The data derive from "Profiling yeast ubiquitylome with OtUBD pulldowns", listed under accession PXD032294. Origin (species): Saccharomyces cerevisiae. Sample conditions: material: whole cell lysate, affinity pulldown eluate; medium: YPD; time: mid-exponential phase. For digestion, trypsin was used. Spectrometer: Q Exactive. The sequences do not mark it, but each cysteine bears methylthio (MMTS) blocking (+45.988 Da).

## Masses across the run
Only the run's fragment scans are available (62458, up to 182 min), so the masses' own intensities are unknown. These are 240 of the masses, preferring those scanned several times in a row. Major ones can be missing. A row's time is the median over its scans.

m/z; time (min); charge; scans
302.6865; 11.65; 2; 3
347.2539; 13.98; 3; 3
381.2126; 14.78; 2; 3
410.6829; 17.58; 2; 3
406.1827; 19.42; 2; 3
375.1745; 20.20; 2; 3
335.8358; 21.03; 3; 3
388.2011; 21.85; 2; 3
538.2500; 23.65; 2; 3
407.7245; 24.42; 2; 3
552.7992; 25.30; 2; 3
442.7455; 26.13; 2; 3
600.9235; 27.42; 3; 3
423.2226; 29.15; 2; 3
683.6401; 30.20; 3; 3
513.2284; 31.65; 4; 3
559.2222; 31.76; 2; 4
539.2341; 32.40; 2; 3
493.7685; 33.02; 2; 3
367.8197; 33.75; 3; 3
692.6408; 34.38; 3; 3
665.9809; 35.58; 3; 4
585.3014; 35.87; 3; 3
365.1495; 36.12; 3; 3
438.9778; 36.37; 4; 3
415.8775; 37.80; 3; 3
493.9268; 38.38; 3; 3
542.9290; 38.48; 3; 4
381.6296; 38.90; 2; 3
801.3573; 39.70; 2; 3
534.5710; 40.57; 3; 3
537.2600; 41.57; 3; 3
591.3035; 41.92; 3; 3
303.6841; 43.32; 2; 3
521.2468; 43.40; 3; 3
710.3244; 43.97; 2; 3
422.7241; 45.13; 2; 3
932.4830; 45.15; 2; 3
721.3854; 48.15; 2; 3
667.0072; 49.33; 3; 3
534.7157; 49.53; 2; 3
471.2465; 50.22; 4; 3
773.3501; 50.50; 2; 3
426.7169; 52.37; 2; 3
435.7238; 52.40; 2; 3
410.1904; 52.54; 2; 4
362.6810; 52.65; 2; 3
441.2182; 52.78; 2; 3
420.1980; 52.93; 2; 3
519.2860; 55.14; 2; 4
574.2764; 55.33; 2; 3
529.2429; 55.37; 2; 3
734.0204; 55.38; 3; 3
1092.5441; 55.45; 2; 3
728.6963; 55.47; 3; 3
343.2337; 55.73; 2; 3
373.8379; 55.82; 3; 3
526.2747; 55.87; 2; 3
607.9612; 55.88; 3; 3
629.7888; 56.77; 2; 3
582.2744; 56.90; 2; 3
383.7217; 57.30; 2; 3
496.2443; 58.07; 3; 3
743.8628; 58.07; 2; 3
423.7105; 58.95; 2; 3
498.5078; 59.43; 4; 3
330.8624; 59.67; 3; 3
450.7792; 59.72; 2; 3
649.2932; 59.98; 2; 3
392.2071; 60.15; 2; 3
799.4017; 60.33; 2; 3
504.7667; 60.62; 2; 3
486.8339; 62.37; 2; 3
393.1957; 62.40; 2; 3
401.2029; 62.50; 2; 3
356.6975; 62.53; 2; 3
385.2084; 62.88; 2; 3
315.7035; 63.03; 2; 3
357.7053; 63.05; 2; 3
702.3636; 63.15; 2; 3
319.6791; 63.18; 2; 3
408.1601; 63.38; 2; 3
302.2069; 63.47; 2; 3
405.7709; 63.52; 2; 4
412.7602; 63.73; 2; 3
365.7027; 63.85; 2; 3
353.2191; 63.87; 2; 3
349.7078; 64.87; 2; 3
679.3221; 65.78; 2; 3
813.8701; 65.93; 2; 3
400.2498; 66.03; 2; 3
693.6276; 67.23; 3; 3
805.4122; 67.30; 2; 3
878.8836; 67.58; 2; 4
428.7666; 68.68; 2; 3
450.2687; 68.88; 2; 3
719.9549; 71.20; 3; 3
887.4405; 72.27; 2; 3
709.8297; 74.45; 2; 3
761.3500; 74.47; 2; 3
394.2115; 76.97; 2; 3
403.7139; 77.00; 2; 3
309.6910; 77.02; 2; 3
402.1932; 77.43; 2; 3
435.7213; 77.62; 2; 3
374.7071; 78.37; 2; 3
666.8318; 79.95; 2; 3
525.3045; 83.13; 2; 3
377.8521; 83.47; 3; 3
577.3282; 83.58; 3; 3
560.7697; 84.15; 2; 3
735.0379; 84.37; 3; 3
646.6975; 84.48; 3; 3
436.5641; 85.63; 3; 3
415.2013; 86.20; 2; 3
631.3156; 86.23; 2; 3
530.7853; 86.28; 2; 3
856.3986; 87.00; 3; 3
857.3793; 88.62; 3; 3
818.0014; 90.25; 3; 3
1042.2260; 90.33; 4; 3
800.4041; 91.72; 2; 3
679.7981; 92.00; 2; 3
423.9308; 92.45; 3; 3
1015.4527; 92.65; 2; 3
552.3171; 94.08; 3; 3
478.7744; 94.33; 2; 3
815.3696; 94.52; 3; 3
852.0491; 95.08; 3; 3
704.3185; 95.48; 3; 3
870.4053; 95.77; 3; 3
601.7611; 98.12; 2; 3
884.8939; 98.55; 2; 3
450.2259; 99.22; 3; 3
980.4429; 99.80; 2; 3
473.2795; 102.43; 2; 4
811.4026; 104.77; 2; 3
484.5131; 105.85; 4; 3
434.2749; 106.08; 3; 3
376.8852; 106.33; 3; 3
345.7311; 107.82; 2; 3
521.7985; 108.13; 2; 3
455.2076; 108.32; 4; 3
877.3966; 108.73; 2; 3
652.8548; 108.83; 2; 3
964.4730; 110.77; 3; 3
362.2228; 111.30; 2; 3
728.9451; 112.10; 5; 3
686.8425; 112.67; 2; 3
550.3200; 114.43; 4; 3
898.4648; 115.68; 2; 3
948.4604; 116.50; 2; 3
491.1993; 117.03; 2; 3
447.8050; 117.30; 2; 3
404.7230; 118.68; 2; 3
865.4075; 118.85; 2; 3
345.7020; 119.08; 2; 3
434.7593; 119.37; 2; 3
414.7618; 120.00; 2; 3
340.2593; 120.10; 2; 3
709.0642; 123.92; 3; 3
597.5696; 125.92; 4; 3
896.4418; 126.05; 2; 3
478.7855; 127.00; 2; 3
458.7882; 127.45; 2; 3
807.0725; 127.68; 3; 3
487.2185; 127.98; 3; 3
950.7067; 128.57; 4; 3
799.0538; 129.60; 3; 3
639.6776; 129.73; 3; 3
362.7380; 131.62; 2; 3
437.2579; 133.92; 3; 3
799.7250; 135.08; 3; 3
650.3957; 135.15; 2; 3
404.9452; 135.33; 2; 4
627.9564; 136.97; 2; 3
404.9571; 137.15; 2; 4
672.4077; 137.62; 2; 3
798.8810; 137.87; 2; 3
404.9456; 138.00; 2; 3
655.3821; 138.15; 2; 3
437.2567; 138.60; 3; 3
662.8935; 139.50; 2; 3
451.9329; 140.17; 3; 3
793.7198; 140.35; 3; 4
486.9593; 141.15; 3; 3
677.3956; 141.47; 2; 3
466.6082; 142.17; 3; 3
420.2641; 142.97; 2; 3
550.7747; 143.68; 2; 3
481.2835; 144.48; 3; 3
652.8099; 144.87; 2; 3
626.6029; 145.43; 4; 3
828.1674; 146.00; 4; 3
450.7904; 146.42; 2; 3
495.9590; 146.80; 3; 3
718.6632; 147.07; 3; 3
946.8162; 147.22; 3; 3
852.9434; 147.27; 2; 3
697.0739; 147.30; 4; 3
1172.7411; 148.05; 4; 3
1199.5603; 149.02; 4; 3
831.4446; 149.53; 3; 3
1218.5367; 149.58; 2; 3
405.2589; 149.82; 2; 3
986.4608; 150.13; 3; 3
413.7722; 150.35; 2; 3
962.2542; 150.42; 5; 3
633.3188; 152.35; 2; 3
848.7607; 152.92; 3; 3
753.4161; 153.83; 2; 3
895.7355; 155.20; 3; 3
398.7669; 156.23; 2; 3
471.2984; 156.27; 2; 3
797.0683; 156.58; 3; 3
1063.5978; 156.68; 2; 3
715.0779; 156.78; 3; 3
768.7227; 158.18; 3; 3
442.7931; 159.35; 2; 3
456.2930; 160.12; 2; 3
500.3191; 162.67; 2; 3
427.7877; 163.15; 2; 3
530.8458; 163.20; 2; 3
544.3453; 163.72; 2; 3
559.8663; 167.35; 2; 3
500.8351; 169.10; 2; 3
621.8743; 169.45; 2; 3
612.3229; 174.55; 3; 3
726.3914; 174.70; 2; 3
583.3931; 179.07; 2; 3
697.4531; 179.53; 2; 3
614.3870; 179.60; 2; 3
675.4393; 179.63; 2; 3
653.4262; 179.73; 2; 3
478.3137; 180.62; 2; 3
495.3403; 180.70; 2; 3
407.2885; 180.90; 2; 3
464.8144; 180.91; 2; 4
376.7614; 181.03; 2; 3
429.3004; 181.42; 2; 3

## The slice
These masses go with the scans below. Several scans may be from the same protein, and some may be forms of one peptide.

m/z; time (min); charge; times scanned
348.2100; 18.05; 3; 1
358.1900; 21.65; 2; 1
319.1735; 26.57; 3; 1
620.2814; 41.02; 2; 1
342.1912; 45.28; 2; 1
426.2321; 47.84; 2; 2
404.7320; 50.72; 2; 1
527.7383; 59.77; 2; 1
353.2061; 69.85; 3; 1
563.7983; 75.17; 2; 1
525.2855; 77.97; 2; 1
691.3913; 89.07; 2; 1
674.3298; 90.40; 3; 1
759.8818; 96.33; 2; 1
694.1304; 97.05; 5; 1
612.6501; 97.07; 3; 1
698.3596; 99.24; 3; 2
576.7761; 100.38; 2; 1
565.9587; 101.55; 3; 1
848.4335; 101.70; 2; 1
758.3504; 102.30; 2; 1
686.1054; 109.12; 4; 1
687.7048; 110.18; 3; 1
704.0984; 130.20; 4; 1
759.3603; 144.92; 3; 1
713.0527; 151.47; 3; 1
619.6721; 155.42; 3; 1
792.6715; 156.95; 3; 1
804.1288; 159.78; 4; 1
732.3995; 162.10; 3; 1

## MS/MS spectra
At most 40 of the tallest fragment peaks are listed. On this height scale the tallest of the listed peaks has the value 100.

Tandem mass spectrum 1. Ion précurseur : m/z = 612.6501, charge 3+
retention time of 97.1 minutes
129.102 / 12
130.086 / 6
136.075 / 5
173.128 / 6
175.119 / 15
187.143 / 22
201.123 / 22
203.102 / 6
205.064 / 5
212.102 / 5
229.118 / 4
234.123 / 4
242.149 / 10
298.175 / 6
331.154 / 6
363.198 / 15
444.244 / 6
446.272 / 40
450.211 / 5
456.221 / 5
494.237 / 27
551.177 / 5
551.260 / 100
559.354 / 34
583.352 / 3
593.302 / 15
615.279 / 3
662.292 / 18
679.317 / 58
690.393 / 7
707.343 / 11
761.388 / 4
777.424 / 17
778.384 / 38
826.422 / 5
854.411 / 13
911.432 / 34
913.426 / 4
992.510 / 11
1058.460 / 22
Suggested sequence: TTLQPNSTSQSMIGTLR via the M+1 peak (confidence 0.98)
From: Manganese transporter SMF2 (SMF2, P38778)
Annotated peaks: 175.119: y1, 203.102: b2, 298.175: b3-18, 444.244: b4, 446.272: y4, 559.354: y5, 690.393: y6, 777.424: y7, 913.426: b9-17, 992.510: y9

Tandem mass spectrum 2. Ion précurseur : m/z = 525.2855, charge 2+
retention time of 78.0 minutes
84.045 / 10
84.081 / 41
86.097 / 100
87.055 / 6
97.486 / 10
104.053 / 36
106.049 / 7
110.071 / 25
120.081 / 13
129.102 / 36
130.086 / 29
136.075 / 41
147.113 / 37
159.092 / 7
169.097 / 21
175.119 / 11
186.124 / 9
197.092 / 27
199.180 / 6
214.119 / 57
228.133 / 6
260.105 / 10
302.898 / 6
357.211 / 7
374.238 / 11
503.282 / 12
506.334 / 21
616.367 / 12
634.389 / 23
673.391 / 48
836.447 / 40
Suggested sequence: VNYGLENIK (confidence 0.99)
From: Transposon Ty2-GR1 Gag-Pol polyprotein (TY2B-GR1, Q12337) (or a close relative)
Annotated peaks: 84.045: imm(E-18), 84.081: imm(K-17), 86.097: imm(L/I), 87.055: imm(N), 129.102: y1-18, 130.086: y1-17, 136.075: imm(Y), 147.113: y1, 186.124: a2, 197.092: b2-17, 214.119: b2, 228.133: internal-NI, 357.211: y3-17, 374.238: y3, 503.282: y4, 616.367: y5, 673.391: y6, 836.447: y7

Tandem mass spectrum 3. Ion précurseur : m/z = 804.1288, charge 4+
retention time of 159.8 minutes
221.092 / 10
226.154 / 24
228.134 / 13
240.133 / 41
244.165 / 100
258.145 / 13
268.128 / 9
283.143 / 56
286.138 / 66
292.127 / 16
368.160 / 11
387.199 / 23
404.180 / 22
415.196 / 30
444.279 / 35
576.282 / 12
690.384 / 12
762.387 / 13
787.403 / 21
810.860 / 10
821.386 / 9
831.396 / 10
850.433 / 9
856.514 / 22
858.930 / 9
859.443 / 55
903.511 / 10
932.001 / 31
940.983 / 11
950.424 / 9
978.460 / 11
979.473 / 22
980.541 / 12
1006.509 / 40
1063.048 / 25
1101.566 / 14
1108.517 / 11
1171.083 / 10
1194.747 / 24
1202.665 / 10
Suggested sequence: EGVFYGACSELCGTGHANMPIKIEAVSLPK (confidence 0.90)
From: Cytochrome c oxidase subunit 2 (COX2, P00410)
Annotated peaks: 221.092: internal-YG, 226.154: y2-18, 244.165: y2, 258.145: a3, 268.128: b3-18, 286.138: b3, 292.127: internal-YGA, 368.160: internal-FYG, 415.196: b4-18, 444.279: y4, 856.514: y8, 903.511: y17^2, 932.001: y18^2, 1006.509: y19^2, 1063.048: y20^2, 1171.083: y22^2, 1194.747: y11

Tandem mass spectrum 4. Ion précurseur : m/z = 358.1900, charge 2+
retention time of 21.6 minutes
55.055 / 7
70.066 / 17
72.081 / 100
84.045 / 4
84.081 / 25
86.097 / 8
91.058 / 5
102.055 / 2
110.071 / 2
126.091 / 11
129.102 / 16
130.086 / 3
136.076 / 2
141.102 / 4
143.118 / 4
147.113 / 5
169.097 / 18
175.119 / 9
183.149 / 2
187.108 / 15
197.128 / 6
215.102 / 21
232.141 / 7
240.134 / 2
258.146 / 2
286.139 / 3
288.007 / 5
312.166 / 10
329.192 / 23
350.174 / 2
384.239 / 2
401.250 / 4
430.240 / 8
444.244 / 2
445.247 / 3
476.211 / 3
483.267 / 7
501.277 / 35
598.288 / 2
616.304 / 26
Suggested sequence: VDATPGR (confidence 0.99)
From: Cytochrome c oxidase subunit 2 (COX2, P00410)
Annotated peaks: 70.066: imm(P), 72.081: imm(V), 175.119: y1, 187.108: a2, 215.102: b2, 232.141: y2, 258.146: a3, 286.139: b3, 312.166: y3-17, 329.192: y3, 430.240: y4, 483.267: y5-18, 501.277: y5, 598.288: y6-18, 616.304: y6

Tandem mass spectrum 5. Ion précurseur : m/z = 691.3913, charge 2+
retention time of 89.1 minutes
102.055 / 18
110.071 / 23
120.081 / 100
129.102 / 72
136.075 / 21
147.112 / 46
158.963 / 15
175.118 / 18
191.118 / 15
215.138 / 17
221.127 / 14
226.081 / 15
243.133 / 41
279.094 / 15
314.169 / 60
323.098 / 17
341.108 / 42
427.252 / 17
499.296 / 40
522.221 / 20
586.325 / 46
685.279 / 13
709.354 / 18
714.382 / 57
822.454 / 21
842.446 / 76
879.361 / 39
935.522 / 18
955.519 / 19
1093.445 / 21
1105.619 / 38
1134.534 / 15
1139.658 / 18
Suggested sequence: LEALLQQSPQVR (confidence 0.99)
From: Uncharacterized protein YHR078W (YHR078W, P38799)
Annotated peaks: 102.055: imm(E), 175.118: y1, 215.138: a2, 243.133: b2, 314.169: b3, 427.252: b4, 499.296: y4, 586.325: y5, 714.382: y6, 842.446: y7, 955.519: y8, 1139.658: y10

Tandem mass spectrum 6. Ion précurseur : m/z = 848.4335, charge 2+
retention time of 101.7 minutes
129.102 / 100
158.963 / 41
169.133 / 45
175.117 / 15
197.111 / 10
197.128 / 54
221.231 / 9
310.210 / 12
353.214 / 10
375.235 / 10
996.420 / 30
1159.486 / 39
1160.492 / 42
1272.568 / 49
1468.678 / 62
Suggested sequence: VKPVLYEDDFDVTR (confidence 0.90)
From: E3 ubiquitin-protein ligase MAG2 (MAG2, Q06436)
Annotated peaks: 175.117: y1, 310.210: internal-PVL, 375.235: y3, 996.420: y8, 1159.486: y9, 1160.492: y9 isotope, 1272.568: y10, 1468.678: y12

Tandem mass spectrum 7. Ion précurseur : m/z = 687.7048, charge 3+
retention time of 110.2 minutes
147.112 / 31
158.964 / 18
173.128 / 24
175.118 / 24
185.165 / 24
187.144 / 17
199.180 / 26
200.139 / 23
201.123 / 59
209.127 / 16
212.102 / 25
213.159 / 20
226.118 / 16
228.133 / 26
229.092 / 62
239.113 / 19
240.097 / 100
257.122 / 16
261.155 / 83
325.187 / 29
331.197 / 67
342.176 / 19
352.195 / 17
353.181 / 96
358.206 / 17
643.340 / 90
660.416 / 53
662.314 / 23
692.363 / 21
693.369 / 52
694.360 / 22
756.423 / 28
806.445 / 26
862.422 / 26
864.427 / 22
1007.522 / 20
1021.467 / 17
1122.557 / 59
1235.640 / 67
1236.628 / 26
Suggested sequence: no reliable match

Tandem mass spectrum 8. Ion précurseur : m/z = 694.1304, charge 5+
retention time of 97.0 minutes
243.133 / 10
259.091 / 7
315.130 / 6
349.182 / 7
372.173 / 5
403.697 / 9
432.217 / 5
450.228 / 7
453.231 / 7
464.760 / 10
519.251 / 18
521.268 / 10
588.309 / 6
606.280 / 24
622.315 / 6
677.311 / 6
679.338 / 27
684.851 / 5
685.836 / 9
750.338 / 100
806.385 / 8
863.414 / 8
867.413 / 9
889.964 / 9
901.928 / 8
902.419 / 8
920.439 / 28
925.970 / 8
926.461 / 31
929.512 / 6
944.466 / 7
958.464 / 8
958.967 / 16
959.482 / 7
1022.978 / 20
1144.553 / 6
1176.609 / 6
Suggested sequence: TTDKKPVADRTEDDETIELEEMGIGSSSQER (confidence 0.90)
From: Manganese transporter SMF2 (SMF2, P38778)
Annotated peaks: 243.133: internal-IE, 259.091: internal-EE, 372.173: internal-ELE, 432.217: y3, 519.251: y4, 606.280: y5, 750.338: y7, 863.414: y8, 901.928: b16^2, 902.419: y9-18, 920.439: y9, 958.464: b17^2, 958.967: b17^2 isotope, 1022.978: b18^2

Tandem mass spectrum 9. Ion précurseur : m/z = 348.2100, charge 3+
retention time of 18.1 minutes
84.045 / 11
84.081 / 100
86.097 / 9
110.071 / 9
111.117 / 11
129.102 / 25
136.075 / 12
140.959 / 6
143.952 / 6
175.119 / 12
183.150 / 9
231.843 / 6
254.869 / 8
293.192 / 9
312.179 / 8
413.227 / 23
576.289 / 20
Suggested sequence: KKPLYTHR (confidence 0.99)
From: Serine/threonine-protein kinase SCH9 (SCH9, P11792)
Annotated peaks: 84.081: imm(K-17), 86.097: imm(L/I), 110.071: imm(H), 129.102: b2^2, 136.075: imm(Y), 175.119: y1, 312.179: y2, 413.227: y3, 576.289: y4

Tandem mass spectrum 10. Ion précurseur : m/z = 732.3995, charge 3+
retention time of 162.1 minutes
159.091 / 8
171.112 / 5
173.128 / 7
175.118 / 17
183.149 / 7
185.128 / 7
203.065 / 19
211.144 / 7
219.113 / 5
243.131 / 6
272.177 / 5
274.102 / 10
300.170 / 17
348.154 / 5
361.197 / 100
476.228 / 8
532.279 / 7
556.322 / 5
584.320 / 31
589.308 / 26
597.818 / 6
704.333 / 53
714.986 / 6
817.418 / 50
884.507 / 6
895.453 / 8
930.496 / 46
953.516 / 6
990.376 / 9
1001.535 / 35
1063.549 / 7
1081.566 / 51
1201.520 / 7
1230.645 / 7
Suggested sequence: YIGHLPIGTEIALLDLDWR (confidence 0.99)
From: E3 ubiquitin-protein ligase MAG2 (MAG2, Q06436)
Annotated peaks: 159.091: imm(W), 171.112: internal-IG, 175.118: y1, 183.149: internal-LP-28, 185.128: internal-IA, 211.144: internal-LP, 243.131: internal-EI, 361.197: y2, 476.228: y3, 532.279: b10-18^2, 556.322: a5, 584.320: b5, 589.308: y4, 704.333: y5, 817.418: y6, 930.496: y7, 1001.535: y8, 1063.549: b10-18, 1081.566: b10

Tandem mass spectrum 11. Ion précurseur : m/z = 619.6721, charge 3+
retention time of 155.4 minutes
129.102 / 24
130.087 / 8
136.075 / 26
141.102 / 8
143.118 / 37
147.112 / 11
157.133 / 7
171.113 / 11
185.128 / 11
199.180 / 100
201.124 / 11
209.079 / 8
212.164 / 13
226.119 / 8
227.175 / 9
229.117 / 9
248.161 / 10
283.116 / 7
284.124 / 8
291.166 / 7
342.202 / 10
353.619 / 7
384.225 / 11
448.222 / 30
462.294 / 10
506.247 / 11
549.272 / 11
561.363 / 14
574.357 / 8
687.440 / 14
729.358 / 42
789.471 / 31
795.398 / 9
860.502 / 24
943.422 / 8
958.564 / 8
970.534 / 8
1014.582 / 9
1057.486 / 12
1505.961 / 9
Suggested sequence: LPQFQDLGPADLVTLTK via the M+1 peak (confidence 0.55); or LPQFQ(deam)DLGPADLVTLTK (confidence 0.20); or LPQ(deam)FQDLGPADLVTLTK (confidence 0.15)
Deamidation and a 13C precursor both add about 1 Da.
From: Bud site selection protein 7 (BUD7, Q08754)
Annotated peaks (top candidate): 129.102: y1-18, 130.087: y1-17, 147.112: y1, 226.119: internal-GPA, 248.161: y2, 284.124: internal-PAD, 462.294: y4, 561.363: y5, 729.358: b6, 789.471: y7, 860.502: y8, 1014.582: y10

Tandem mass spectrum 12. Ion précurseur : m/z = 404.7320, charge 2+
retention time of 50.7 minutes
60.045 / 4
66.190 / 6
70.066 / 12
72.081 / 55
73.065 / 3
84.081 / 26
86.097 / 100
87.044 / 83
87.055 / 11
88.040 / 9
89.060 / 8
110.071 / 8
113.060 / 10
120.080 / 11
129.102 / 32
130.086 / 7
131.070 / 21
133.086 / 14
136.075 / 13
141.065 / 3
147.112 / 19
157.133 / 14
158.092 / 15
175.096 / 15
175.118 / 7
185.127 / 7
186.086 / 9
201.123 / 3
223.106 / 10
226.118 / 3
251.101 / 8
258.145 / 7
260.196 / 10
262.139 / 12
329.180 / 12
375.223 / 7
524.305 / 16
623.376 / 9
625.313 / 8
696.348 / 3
Suggested sequence: NAVTYLK (confidence 0.98)
From: Transposon Ty2-GR1 Gag-Pol polyprotein (TY2B-GR1, Q12337) (or a close relative)
Annotated peaks: 72.081: imm(V), 84.081: imm(K-17), 86.097: imm(L/I), 87.055: a1, 129.102: y1-18, 130.086: y1-17, 136.075: imm(Y), 147.112: y1, 158.092: a2, 186.086: b2, 201.123: internal-VT, 260.196: y2, 524.305: y4, 623.376: y5

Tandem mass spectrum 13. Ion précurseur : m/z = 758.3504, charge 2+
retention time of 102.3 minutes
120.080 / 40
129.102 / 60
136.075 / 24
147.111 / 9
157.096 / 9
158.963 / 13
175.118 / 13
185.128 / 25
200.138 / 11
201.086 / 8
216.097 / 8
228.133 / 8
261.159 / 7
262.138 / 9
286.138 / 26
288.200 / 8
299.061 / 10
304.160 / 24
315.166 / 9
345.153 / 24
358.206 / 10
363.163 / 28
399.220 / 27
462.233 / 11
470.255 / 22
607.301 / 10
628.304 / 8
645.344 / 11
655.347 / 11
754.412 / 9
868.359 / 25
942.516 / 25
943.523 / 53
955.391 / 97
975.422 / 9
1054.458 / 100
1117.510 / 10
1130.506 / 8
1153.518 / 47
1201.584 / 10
Suggested sequence: FSQVVSSCETLNR (confidence 0.90)
From: Uncharacterized protein YGR111W (YGR111W, P53265)
Annotated peaks: 120.080: imm(F), 175.118: y1, 200.138: internal-QV-28, 216.097: internal-SQ, 228.133: internal-QV, 315.166: internal-SQV, 345.153: b3-18, 363.163: b3, 462.233: b4, 868.359: y7, 955.391: y8, 1054.458: y9, 1153.518: y10

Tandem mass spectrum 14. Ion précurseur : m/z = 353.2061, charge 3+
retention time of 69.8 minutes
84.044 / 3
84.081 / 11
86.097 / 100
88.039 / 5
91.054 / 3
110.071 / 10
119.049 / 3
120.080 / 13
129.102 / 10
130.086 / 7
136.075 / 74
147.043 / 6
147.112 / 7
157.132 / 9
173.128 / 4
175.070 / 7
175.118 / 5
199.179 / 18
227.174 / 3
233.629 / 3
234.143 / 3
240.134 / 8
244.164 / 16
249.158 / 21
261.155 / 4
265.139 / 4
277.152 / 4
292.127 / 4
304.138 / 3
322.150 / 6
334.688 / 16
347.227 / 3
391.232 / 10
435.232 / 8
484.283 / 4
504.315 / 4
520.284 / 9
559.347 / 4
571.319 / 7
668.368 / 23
Suggested sequence: YLIPSHISK (confidence 0.99)
From: Transposon Ty2-GR1 Gag-Pol polyprotein (TY2B-GR1, Q12337) (or a close relative)
Annotated peaks: 84.081: imm(K-17), 86.097: imm(L/I), 110.071: imm(H), 129.102: y1-18, 130.086: y1-17, 136.075: imm(Y), 147.112: y1, 199.179: internal-LI-28, 227.174: internal-LI, 234.143: y2, 249.158: a2, 261.155: y7^3, 277.152: b2, 304.138: internal-PSH-18, 322.150: internal-PSH, 334.688: y6^2, 347.227: y3, 391.232: y7^2, 435.232: internal-IPSH, 484.283: y4, 571.319: y5, 668.368: y6

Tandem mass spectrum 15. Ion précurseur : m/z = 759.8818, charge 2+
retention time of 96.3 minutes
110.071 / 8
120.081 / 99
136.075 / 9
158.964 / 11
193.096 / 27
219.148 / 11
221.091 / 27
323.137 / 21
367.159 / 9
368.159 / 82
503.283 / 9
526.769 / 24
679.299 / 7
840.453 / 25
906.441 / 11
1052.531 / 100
Suggested sequence: GYFVPDSHIENLK (confidence 0.90)
From: Choline/ethanolaminephosphotransferase 1 (EPT1, P22140)
Annotated peaks: 110.071: imm(H), 120.081: imm(F), 136.075: imm(Y), 193.096: a2, 221.091: b2, 368.159: b3, 503.283: y4, 526.769: y9^2, 679.299: b6, 840.453: y7, 1052.531: y9

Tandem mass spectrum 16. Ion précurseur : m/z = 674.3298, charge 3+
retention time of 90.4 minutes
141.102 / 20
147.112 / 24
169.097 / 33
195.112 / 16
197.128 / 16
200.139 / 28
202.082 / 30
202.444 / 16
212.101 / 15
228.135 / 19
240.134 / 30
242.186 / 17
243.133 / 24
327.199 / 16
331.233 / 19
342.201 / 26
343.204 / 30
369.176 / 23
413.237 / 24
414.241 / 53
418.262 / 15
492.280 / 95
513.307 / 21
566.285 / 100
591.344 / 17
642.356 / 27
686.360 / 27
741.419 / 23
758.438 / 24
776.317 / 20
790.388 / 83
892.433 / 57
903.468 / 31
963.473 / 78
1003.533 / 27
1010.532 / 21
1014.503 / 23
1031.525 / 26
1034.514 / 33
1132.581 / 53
Suggested sequence: NSTSSANNITQIEQDSAIK (confidence 0.99)
From: Choline/ethanolaminephosphotransferase 1 (EPT1, P22140)
Annotated peaks: 147.112: y1, 202.082: b2, 242.186: y2-18, 331.233: y3, 418.262: y4, 776.317: b8, 790.388: y7, 903.468: y8, 1014.503: y9-17, 1031.525: y9, 1132.581: y10

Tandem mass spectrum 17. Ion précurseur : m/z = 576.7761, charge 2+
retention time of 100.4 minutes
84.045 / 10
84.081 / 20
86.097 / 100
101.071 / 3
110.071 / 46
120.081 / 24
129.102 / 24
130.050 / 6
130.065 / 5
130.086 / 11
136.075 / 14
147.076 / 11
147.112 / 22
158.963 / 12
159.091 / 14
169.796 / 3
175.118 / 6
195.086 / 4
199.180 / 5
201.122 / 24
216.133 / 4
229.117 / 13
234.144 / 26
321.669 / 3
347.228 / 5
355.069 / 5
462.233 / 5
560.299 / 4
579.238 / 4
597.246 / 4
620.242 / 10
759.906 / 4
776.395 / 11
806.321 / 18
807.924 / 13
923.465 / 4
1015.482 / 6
Suggested sequence: HGDFYWLSK (confidence 0.99)
From: Transposon Ty2-GR1 Gag-Pol polyprotein (TY2B-GR1, Q12337) (or a close relative)
Annotated peaks: 84.081: imm(K-17), 86.097: imm(L/I), 110.071: imm(H), 120.081: imm(F), 129.102: y1-18, 130.086: y1-17, 136.075: imm(Y), 147.112: y1, 159.091: imm(W), 195.086: b2, 201.122: internal-LS, 216.133: y2-18, 234.144: y2, 347.228: y3, 620.242: b5, 806.321: b6, 1015.482: y8

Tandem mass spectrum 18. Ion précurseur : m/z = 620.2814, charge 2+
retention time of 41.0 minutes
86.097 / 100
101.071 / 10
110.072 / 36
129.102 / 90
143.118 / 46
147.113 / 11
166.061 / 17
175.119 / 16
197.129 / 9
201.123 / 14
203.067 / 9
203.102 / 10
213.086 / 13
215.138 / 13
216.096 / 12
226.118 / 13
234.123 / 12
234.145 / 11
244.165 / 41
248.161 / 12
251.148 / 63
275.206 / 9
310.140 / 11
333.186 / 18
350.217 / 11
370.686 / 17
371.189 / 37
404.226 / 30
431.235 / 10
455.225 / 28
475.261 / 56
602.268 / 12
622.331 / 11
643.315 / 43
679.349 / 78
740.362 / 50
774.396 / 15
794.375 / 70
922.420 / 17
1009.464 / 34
Suggested sequence: ETSQDGFAAASR (confidence 0.99)
From: Polyphosphatidylinositol phosphatase INP52 (INP52, P50942)
Annotated peaks: 101.071: imm(Q), 175.119: y1, 203.102: a2, 213.086: b2-18, 333.186: y3, 404.226: y4, 475.261: y5, 622.331: y6, 679.349: y7, 794.375: y8, 1009.464: y10

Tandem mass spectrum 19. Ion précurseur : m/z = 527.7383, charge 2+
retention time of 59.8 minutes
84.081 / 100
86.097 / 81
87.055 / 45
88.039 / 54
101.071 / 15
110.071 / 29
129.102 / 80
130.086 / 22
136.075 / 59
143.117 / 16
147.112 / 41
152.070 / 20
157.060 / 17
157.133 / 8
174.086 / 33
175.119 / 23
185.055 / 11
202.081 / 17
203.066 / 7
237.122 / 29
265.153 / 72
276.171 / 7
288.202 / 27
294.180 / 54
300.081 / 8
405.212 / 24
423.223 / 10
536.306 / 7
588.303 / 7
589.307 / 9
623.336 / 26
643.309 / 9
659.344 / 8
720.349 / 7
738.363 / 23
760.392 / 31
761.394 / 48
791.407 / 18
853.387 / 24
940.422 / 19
Suggested sequence: NSDDSLEFK (confidence 0.99)
From: ER-retained PMA1-suppressing protein 1 (EPS1, P40557)
Annotated peaks: 84.081: imm(K-17), 86.097: imm(L/I), 87.055: a1, 88.039: imm(D), 129.102: y1-18, 130.086: y1-17, 147.112: y1, 174.086: a2, 185.055: b2-17, 202.081: b2, 276.171: y2-18, 294.180: y2, 300.081: b3-17, 405.212: y3-18, 423.223: y3, 536.306: y4, 623.336: y5, 720.349: y6-18, 738.363: y6, 853.387: y7, 940.422: y8

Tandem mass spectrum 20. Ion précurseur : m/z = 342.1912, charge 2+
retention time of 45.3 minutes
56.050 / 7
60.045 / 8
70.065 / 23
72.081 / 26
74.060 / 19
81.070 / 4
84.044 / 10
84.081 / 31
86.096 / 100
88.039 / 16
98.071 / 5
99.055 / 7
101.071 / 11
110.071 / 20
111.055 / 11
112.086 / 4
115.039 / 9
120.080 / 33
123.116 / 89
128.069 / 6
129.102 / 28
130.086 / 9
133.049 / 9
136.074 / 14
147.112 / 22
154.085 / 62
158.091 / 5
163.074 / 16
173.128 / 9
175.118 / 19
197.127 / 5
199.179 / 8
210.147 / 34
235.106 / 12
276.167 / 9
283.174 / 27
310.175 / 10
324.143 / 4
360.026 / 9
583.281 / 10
Suggested sequence: not identified

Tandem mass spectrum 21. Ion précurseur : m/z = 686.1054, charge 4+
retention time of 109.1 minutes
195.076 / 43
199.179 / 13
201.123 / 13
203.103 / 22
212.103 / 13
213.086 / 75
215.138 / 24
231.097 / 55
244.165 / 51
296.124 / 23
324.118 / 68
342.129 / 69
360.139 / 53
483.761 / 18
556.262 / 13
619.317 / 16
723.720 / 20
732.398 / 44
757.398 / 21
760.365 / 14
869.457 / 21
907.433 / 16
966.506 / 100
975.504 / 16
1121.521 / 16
Suggested sequence: (ac)-STELTVQSERAFQKQPHIFNNPK (confidence 0.90)
From: Small ribosomal subunit protein uS17A (RPS11A, P0CX47)
Annotated peaks: 201.123: internal-TV, 203.103: a2, 212.103: internal-NP, 213.086: b2-18, 215.138: internal-LT, 231.097: b2, 244.165: y2, 342.129: b3-18, 360.139: b3, 483.761: y8^2, 556.262: b5-18, 619.317: y5, 732.398: y6, 757.398: b19^3, 760.365: b13^2, 869.457: y7, 966.506: y8

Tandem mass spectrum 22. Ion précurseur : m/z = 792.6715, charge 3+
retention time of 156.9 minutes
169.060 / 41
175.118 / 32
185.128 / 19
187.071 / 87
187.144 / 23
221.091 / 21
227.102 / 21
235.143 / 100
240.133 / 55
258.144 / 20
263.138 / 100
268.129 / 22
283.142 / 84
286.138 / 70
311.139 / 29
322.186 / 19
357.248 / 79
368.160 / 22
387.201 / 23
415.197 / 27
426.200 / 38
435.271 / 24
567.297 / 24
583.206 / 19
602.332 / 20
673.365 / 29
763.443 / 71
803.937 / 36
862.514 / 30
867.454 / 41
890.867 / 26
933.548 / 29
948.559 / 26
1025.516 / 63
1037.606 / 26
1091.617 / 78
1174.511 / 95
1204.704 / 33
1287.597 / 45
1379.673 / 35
Suggested sequence: EGVFYGACSELCGTGHANMPIK (confidence 0.90)
From: Cytochrome c oxidase subunit 2 (COX2, P00410)
Annotated peaks: 169.060: b2-18, 187.071: b2, 258.144: a3, 268.129: b3-18, 286.138: b3, 357.248: y3, 368.160: internal-FYG, 415.197: b4-18, 602.332: y5, 673.365: y6, 867.454: y8, 890.867: y17^2, 1025.516: y10, 1174.511: y11, 1287.597: y12

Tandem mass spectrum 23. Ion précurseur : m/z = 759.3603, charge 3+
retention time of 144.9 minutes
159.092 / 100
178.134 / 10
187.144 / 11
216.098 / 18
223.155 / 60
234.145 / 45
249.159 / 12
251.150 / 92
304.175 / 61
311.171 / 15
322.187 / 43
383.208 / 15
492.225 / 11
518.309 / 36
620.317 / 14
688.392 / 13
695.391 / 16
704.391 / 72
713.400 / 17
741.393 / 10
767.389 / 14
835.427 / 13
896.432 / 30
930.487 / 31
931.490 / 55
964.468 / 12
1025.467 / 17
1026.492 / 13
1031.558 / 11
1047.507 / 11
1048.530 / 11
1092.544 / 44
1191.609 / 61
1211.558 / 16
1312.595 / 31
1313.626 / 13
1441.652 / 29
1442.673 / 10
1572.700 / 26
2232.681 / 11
Suggested sequence: HLAPVWMETWEEFKEESK (confidence 0.99)
From: ER-retained PMA1-suppressing protein 1 (EPS1, P40557)
Annotated peaks: 159.092: imm(W), 223.155: a2, 234.145: y2, 251.150: b2, 304.175: b3-18, 322.187: b3, 383.208: internal-PVW, 492.225: y4, 518.309: b5, 620.317: y5, 704.391: b6, 767.389: y6, 835.427: b7, 896.432: y7, 964.468: b8, 1025.467: y8, 1047.507: b9-18, 1211.558: y9, 1312.595: y10, 1441.652: y11, 1572.700: y12

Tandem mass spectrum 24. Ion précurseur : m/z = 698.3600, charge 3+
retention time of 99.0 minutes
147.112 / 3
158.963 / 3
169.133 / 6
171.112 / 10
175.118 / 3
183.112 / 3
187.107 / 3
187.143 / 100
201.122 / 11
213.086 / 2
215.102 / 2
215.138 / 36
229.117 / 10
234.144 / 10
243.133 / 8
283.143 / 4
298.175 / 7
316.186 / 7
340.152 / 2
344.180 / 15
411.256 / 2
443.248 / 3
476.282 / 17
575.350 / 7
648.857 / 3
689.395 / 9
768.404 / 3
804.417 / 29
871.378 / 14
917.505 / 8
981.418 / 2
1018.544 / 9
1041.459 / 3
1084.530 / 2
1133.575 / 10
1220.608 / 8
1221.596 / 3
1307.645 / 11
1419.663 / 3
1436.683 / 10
Suggested sequence: no confident match

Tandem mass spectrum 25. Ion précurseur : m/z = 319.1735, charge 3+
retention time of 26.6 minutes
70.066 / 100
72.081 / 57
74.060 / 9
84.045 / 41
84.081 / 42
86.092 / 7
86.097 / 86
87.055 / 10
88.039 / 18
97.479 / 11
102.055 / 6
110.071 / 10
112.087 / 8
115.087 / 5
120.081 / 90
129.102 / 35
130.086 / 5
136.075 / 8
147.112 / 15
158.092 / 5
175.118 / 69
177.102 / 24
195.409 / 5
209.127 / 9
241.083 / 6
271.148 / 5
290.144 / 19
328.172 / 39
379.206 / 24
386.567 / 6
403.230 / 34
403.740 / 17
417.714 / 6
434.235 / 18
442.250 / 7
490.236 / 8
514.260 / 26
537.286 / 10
Suggested sequence: NRGPQIDR (confidence 0.95)
From: Protein YSC84 (YSC84, P32793)
Annotated peaks: 70.066: imm(P), 84.045: imm(Q-17), 86.097: imm(L/I), 87.055: a1, 88.039: imm(D), 112.087: imm(R-17), 158.092: y1-17, 175.118: y1, 271.148: b2, 290.144: y2, 328.172: b3, 403.230: y3, 514.260: y4-17

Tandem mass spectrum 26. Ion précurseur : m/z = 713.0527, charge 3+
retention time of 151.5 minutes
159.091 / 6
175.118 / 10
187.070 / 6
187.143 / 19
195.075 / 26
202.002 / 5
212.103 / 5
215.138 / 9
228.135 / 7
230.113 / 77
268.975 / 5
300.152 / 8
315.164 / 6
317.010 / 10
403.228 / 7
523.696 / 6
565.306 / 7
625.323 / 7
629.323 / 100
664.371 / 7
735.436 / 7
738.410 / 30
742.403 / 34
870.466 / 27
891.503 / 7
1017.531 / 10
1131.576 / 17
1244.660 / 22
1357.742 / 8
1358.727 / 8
Suggested sequence: TQVSINHLLNFQLPEVER (confidence 0.99)
From: E3 ubiquitin-protein ligase MAG2 (MAG2, Q06436)
Annotated peaks: 175.118: y1, 212.103: b2-18, 228.135: internal-QV, 230.113: b2, 315.164: y5^2, 403.228: y3, 625.323: b6-18, 629.323: y5, 742.403: y6, 870.466: y7, 1017.531: y8, 1131.576: y9, 1244.660: y10, 1357.742: y11

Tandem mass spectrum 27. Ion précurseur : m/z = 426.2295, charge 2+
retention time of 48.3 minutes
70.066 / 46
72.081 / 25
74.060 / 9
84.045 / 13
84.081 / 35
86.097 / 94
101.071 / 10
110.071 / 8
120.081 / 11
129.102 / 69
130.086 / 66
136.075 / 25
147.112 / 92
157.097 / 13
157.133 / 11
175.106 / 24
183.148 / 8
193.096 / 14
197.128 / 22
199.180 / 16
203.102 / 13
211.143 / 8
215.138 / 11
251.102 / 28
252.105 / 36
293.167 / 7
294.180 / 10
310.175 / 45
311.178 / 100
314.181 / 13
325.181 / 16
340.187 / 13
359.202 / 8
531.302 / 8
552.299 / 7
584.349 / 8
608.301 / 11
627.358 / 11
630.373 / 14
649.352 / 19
Suggested sequence: TTPLEYK (confidence 0.98)
From: Protein EFR3 (EFR3, Q03653)
Annotated peaks: 70.066: imm(P), 74.060: a1, 84.045: imm(E-18), 84.081: imm(K-17), 86.097: imm(L/I), 129.102: y1-18, 130.086: y1-17, 136.075: imm(Y), 147.112: y1, 175.106: a2, 183.148: internal-PL-28, 203.102: b2, 211.143: internal-PL, 310.175: y2, 325.181: y5^2, 340.187: internal-PLE, 552.299: y4, 649.352: y5

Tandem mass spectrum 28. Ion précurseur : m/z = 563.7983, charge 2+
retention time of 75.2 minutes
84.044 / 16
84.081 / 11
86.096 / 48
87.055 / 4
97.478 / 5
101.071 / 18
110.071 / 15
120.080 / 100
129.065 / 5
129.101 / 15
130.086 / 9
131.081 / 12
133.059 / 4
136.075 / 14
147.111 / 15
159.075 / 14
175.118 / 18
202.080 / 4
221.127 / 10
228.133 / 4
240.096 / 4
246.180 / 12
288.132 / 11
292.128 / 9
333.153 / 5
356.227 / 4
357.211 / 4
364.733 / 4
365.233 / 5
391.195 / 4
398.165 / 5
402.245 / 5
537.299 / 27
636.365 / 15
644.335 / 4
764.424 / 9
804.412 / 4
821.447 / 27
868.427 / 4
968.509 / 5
Suggested sequence: GTFGQVYQVK (confidence 0.99)
From: Serine/threonine-protein kinase SCH9 (SCH9, P11792)
Annotated peaks: 84.044: imm(Q-17), 84.081: imm(K-17), 101.071: imm(Q), 120.080: imm(F), 129.101: y1-18, 130.086: y1-17, 131.081: a2, 136.075: imm(Y), 147.111: y1, 159.075: b2, 228.133: internal-QV, 246.180: y2, 288.132: b3-18, 292.128: internal-YQ, 333.153: internal-FGQ, 356.227: y3-18, 357.211: y3-17, 391.195: internal-QVY, 537.299: y4, 636.365: y5, 764.424: y6, 804.412: y7-17, 821.447: y7, 968.509: y8

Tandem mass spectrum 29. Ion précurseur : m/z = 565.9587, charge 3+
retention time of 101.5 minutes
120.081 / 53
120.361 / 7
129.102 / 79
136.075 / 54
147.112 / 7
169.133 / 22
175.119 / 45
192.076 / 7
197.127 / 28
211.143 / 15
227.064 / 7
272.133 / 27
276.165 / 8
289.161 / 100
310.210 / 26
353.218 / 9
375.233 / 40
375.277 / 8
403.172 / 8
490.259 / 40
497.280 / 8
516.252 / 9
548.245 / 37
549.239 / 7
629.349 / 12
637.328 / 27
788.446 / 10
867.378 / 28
Suggested sequence: VKPVLYEDDFDVTR (confidence 0.90)
From: E3 ubiquitin-protein ligase MAG2 (MAG2, Q06436)
Annotated peaks: 120.081: imm(F), 136.075: imm(Y), 169.133: internal-PV-28, 175.119: y1, 197.127: internal-PV, 211.143: b2-17, 276.165: y2, 310.210: internal-PVL, 375.233: y3, 490.259: y4, 637.328: y5, 867.378: y7

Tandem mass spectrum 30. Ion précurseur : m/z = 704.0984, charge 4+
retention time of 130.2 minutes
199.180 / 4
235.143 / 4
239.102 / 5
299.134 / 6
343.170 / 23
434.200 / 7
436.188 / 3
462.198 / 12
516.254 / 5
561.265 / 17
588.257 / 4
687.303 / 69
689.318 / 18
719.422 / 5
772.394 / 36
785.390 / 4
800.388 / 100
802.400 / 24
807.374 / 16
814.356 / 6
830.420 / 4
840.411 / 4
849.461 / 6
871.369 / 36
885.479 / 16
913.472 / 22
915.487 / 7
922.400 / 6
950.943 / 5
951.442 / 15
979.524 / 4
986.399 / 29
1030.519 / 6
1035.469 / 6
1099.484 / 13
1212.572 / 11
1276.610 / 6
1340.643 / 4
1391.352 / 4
Suggested sequence: RAN(deam)GETGIIPSNYVQLIDGPEEM(ox)HR (confidence 0.90)
From: High osmolarity signaling protein SHO1 (SHO1, P40073)
Annotated peaks: 299.134: internal-PSN, 343.170: b3, 436.188: y7^2, 462.198: internal-PSNY, 561.265: internal-PSNYV, 588.257: y4, 687.303: b7, 772.394: a8, 800.388: b8, 807.374: y7-64, 814.356: y6, 871.369: y7, 885.479: a9, 913.472: b9, 922.400: y8-64, 950.943: y16^2, 986.399: y8, 1099.484: y9, 1212.572: y10, 1340.643: y11

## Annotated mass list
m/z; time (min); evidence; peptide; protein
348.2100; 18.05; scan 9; KKPLYTHR; SCH9
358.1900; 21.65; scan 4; VDATPGR; COX2
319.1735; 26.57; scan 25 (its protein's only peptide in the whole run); NRGPQIDR; YSC84 (rests on one peptide)
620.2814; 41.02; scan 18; ETSQDGFAAASR; INP52
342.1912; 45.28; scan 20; unassigned; -
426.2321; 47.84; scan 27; TTPLEYK; EFR3
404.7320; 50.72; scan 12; NAVTYLK; TY2B-GR1 (or a close relative)
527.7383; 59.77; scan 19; NSDDSLEFK; EPS1
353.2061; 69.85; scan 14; YLIPSHISK; TY2B-GR1 (or a close relative)
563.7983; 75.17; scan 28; GTFGQVYQVK; SCH9
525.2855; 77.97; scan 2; VNYGLENIK; TY2B-GR1 (or a close relative)
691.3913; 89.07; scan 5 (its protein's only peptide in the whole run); LEALLQQSPQVR; YHR078W (rests on one peptide)
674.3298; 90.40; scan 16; NSTSSANNITQIEQDSAIK; EPT1
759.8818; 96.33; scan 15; GYFVPDSHIENLK; EPT1
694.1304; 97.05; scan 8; TTDKKPVADRTEDDETIELEEMGIGSSSQER; SMF2
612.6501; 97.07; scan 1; TTLQPNSTSQSMIGTLR via the M+1 peak; SMF2
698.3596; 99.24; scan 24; unassigned; -
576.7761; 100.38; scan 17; HGDFYWLSK; TY2B-GR1 (or a close relative)
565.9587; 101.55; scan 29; VKPVLYEDDFDVTR; MAG2
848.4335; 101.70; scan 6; VKPVLYEDDFDVTR; MAG2
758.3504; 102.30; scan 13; FSQVVSSCETLNR; YGR111W
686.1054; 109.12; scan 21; (ac)-STELTVQSERAFQKQPHIFNNPK; RPS11A
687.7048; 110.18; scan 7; unassigned; -
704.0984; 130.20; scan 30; RAN(deam)GETGIIPSNYVQLIDGPEEM(ox)HR; SHO1
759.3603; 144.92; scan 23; HLAPVWMETWEEFKEESK; EPS1
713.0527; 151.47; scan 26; TQVSINHLLNFQLPEVER; MAG2
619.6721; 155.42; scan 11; LPQFQDLGPADLVTLTK via the M+1 peak (uncertain); BUD7
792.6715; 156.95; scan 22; EGVFYGACSELCGTGHANMPIK; COX2
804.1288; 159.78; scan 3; EGVFYGACSELCGTGHANMPIKIEAVSLPK; COX2
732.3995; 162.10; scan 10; YIGHLPIGTEIALLDLDWR; MAG2

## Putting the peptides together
- Scans 1 and 8: 2 peptides of Manganese transporter SMF2 (SMF2, P38778). These scans cover residues 39-55 and 471-501 of its 549 residues.
- Scans 2, 12, 14 and 17: 4 peptides of Transposon Ty2-GR1 Gag-Pol polyprotein (TY2B-GR1, Q12337). These scans cover residues 556-564, 566-574, 613-619 and 1044-1052 of its 1770 residues. Each could also come from a close relative.
- Scans 3, 4 and 22: 3 peptides of Cytochrome c oxidase subunit 2 (COX2, P00410). These scans cover residues 197-203 and 214-243 of its 251 residues.
- Scans 6, 10, 26 and 29: 3 peptides of E3 ubiquitin-protein ligase MAG2 (MAG2, Q06436). These scans cover residues 110-127, 258-271 and 473-491 of its 670 residues.
- Scans 9 and 28: 2 peptides of Serine/threonine-protein kinase SCH9 (SCH9, P11792). These scans cover residues 280-287 and 421-430 of its 824 residues.
- Scans 15 and 16: 2 peptides of Choline/ethanolaminephosphotransferase 1 (EPT1, P22140). These scans cover residues 2-14 and 246-264 of its 391 residues.
- Scans 19 and 23: 2 peptides of ER-retained PMA1-suppressing protein 1 (EPS1, P40557). These scans cover residues 65-82 and 190-198 of its 701 residues.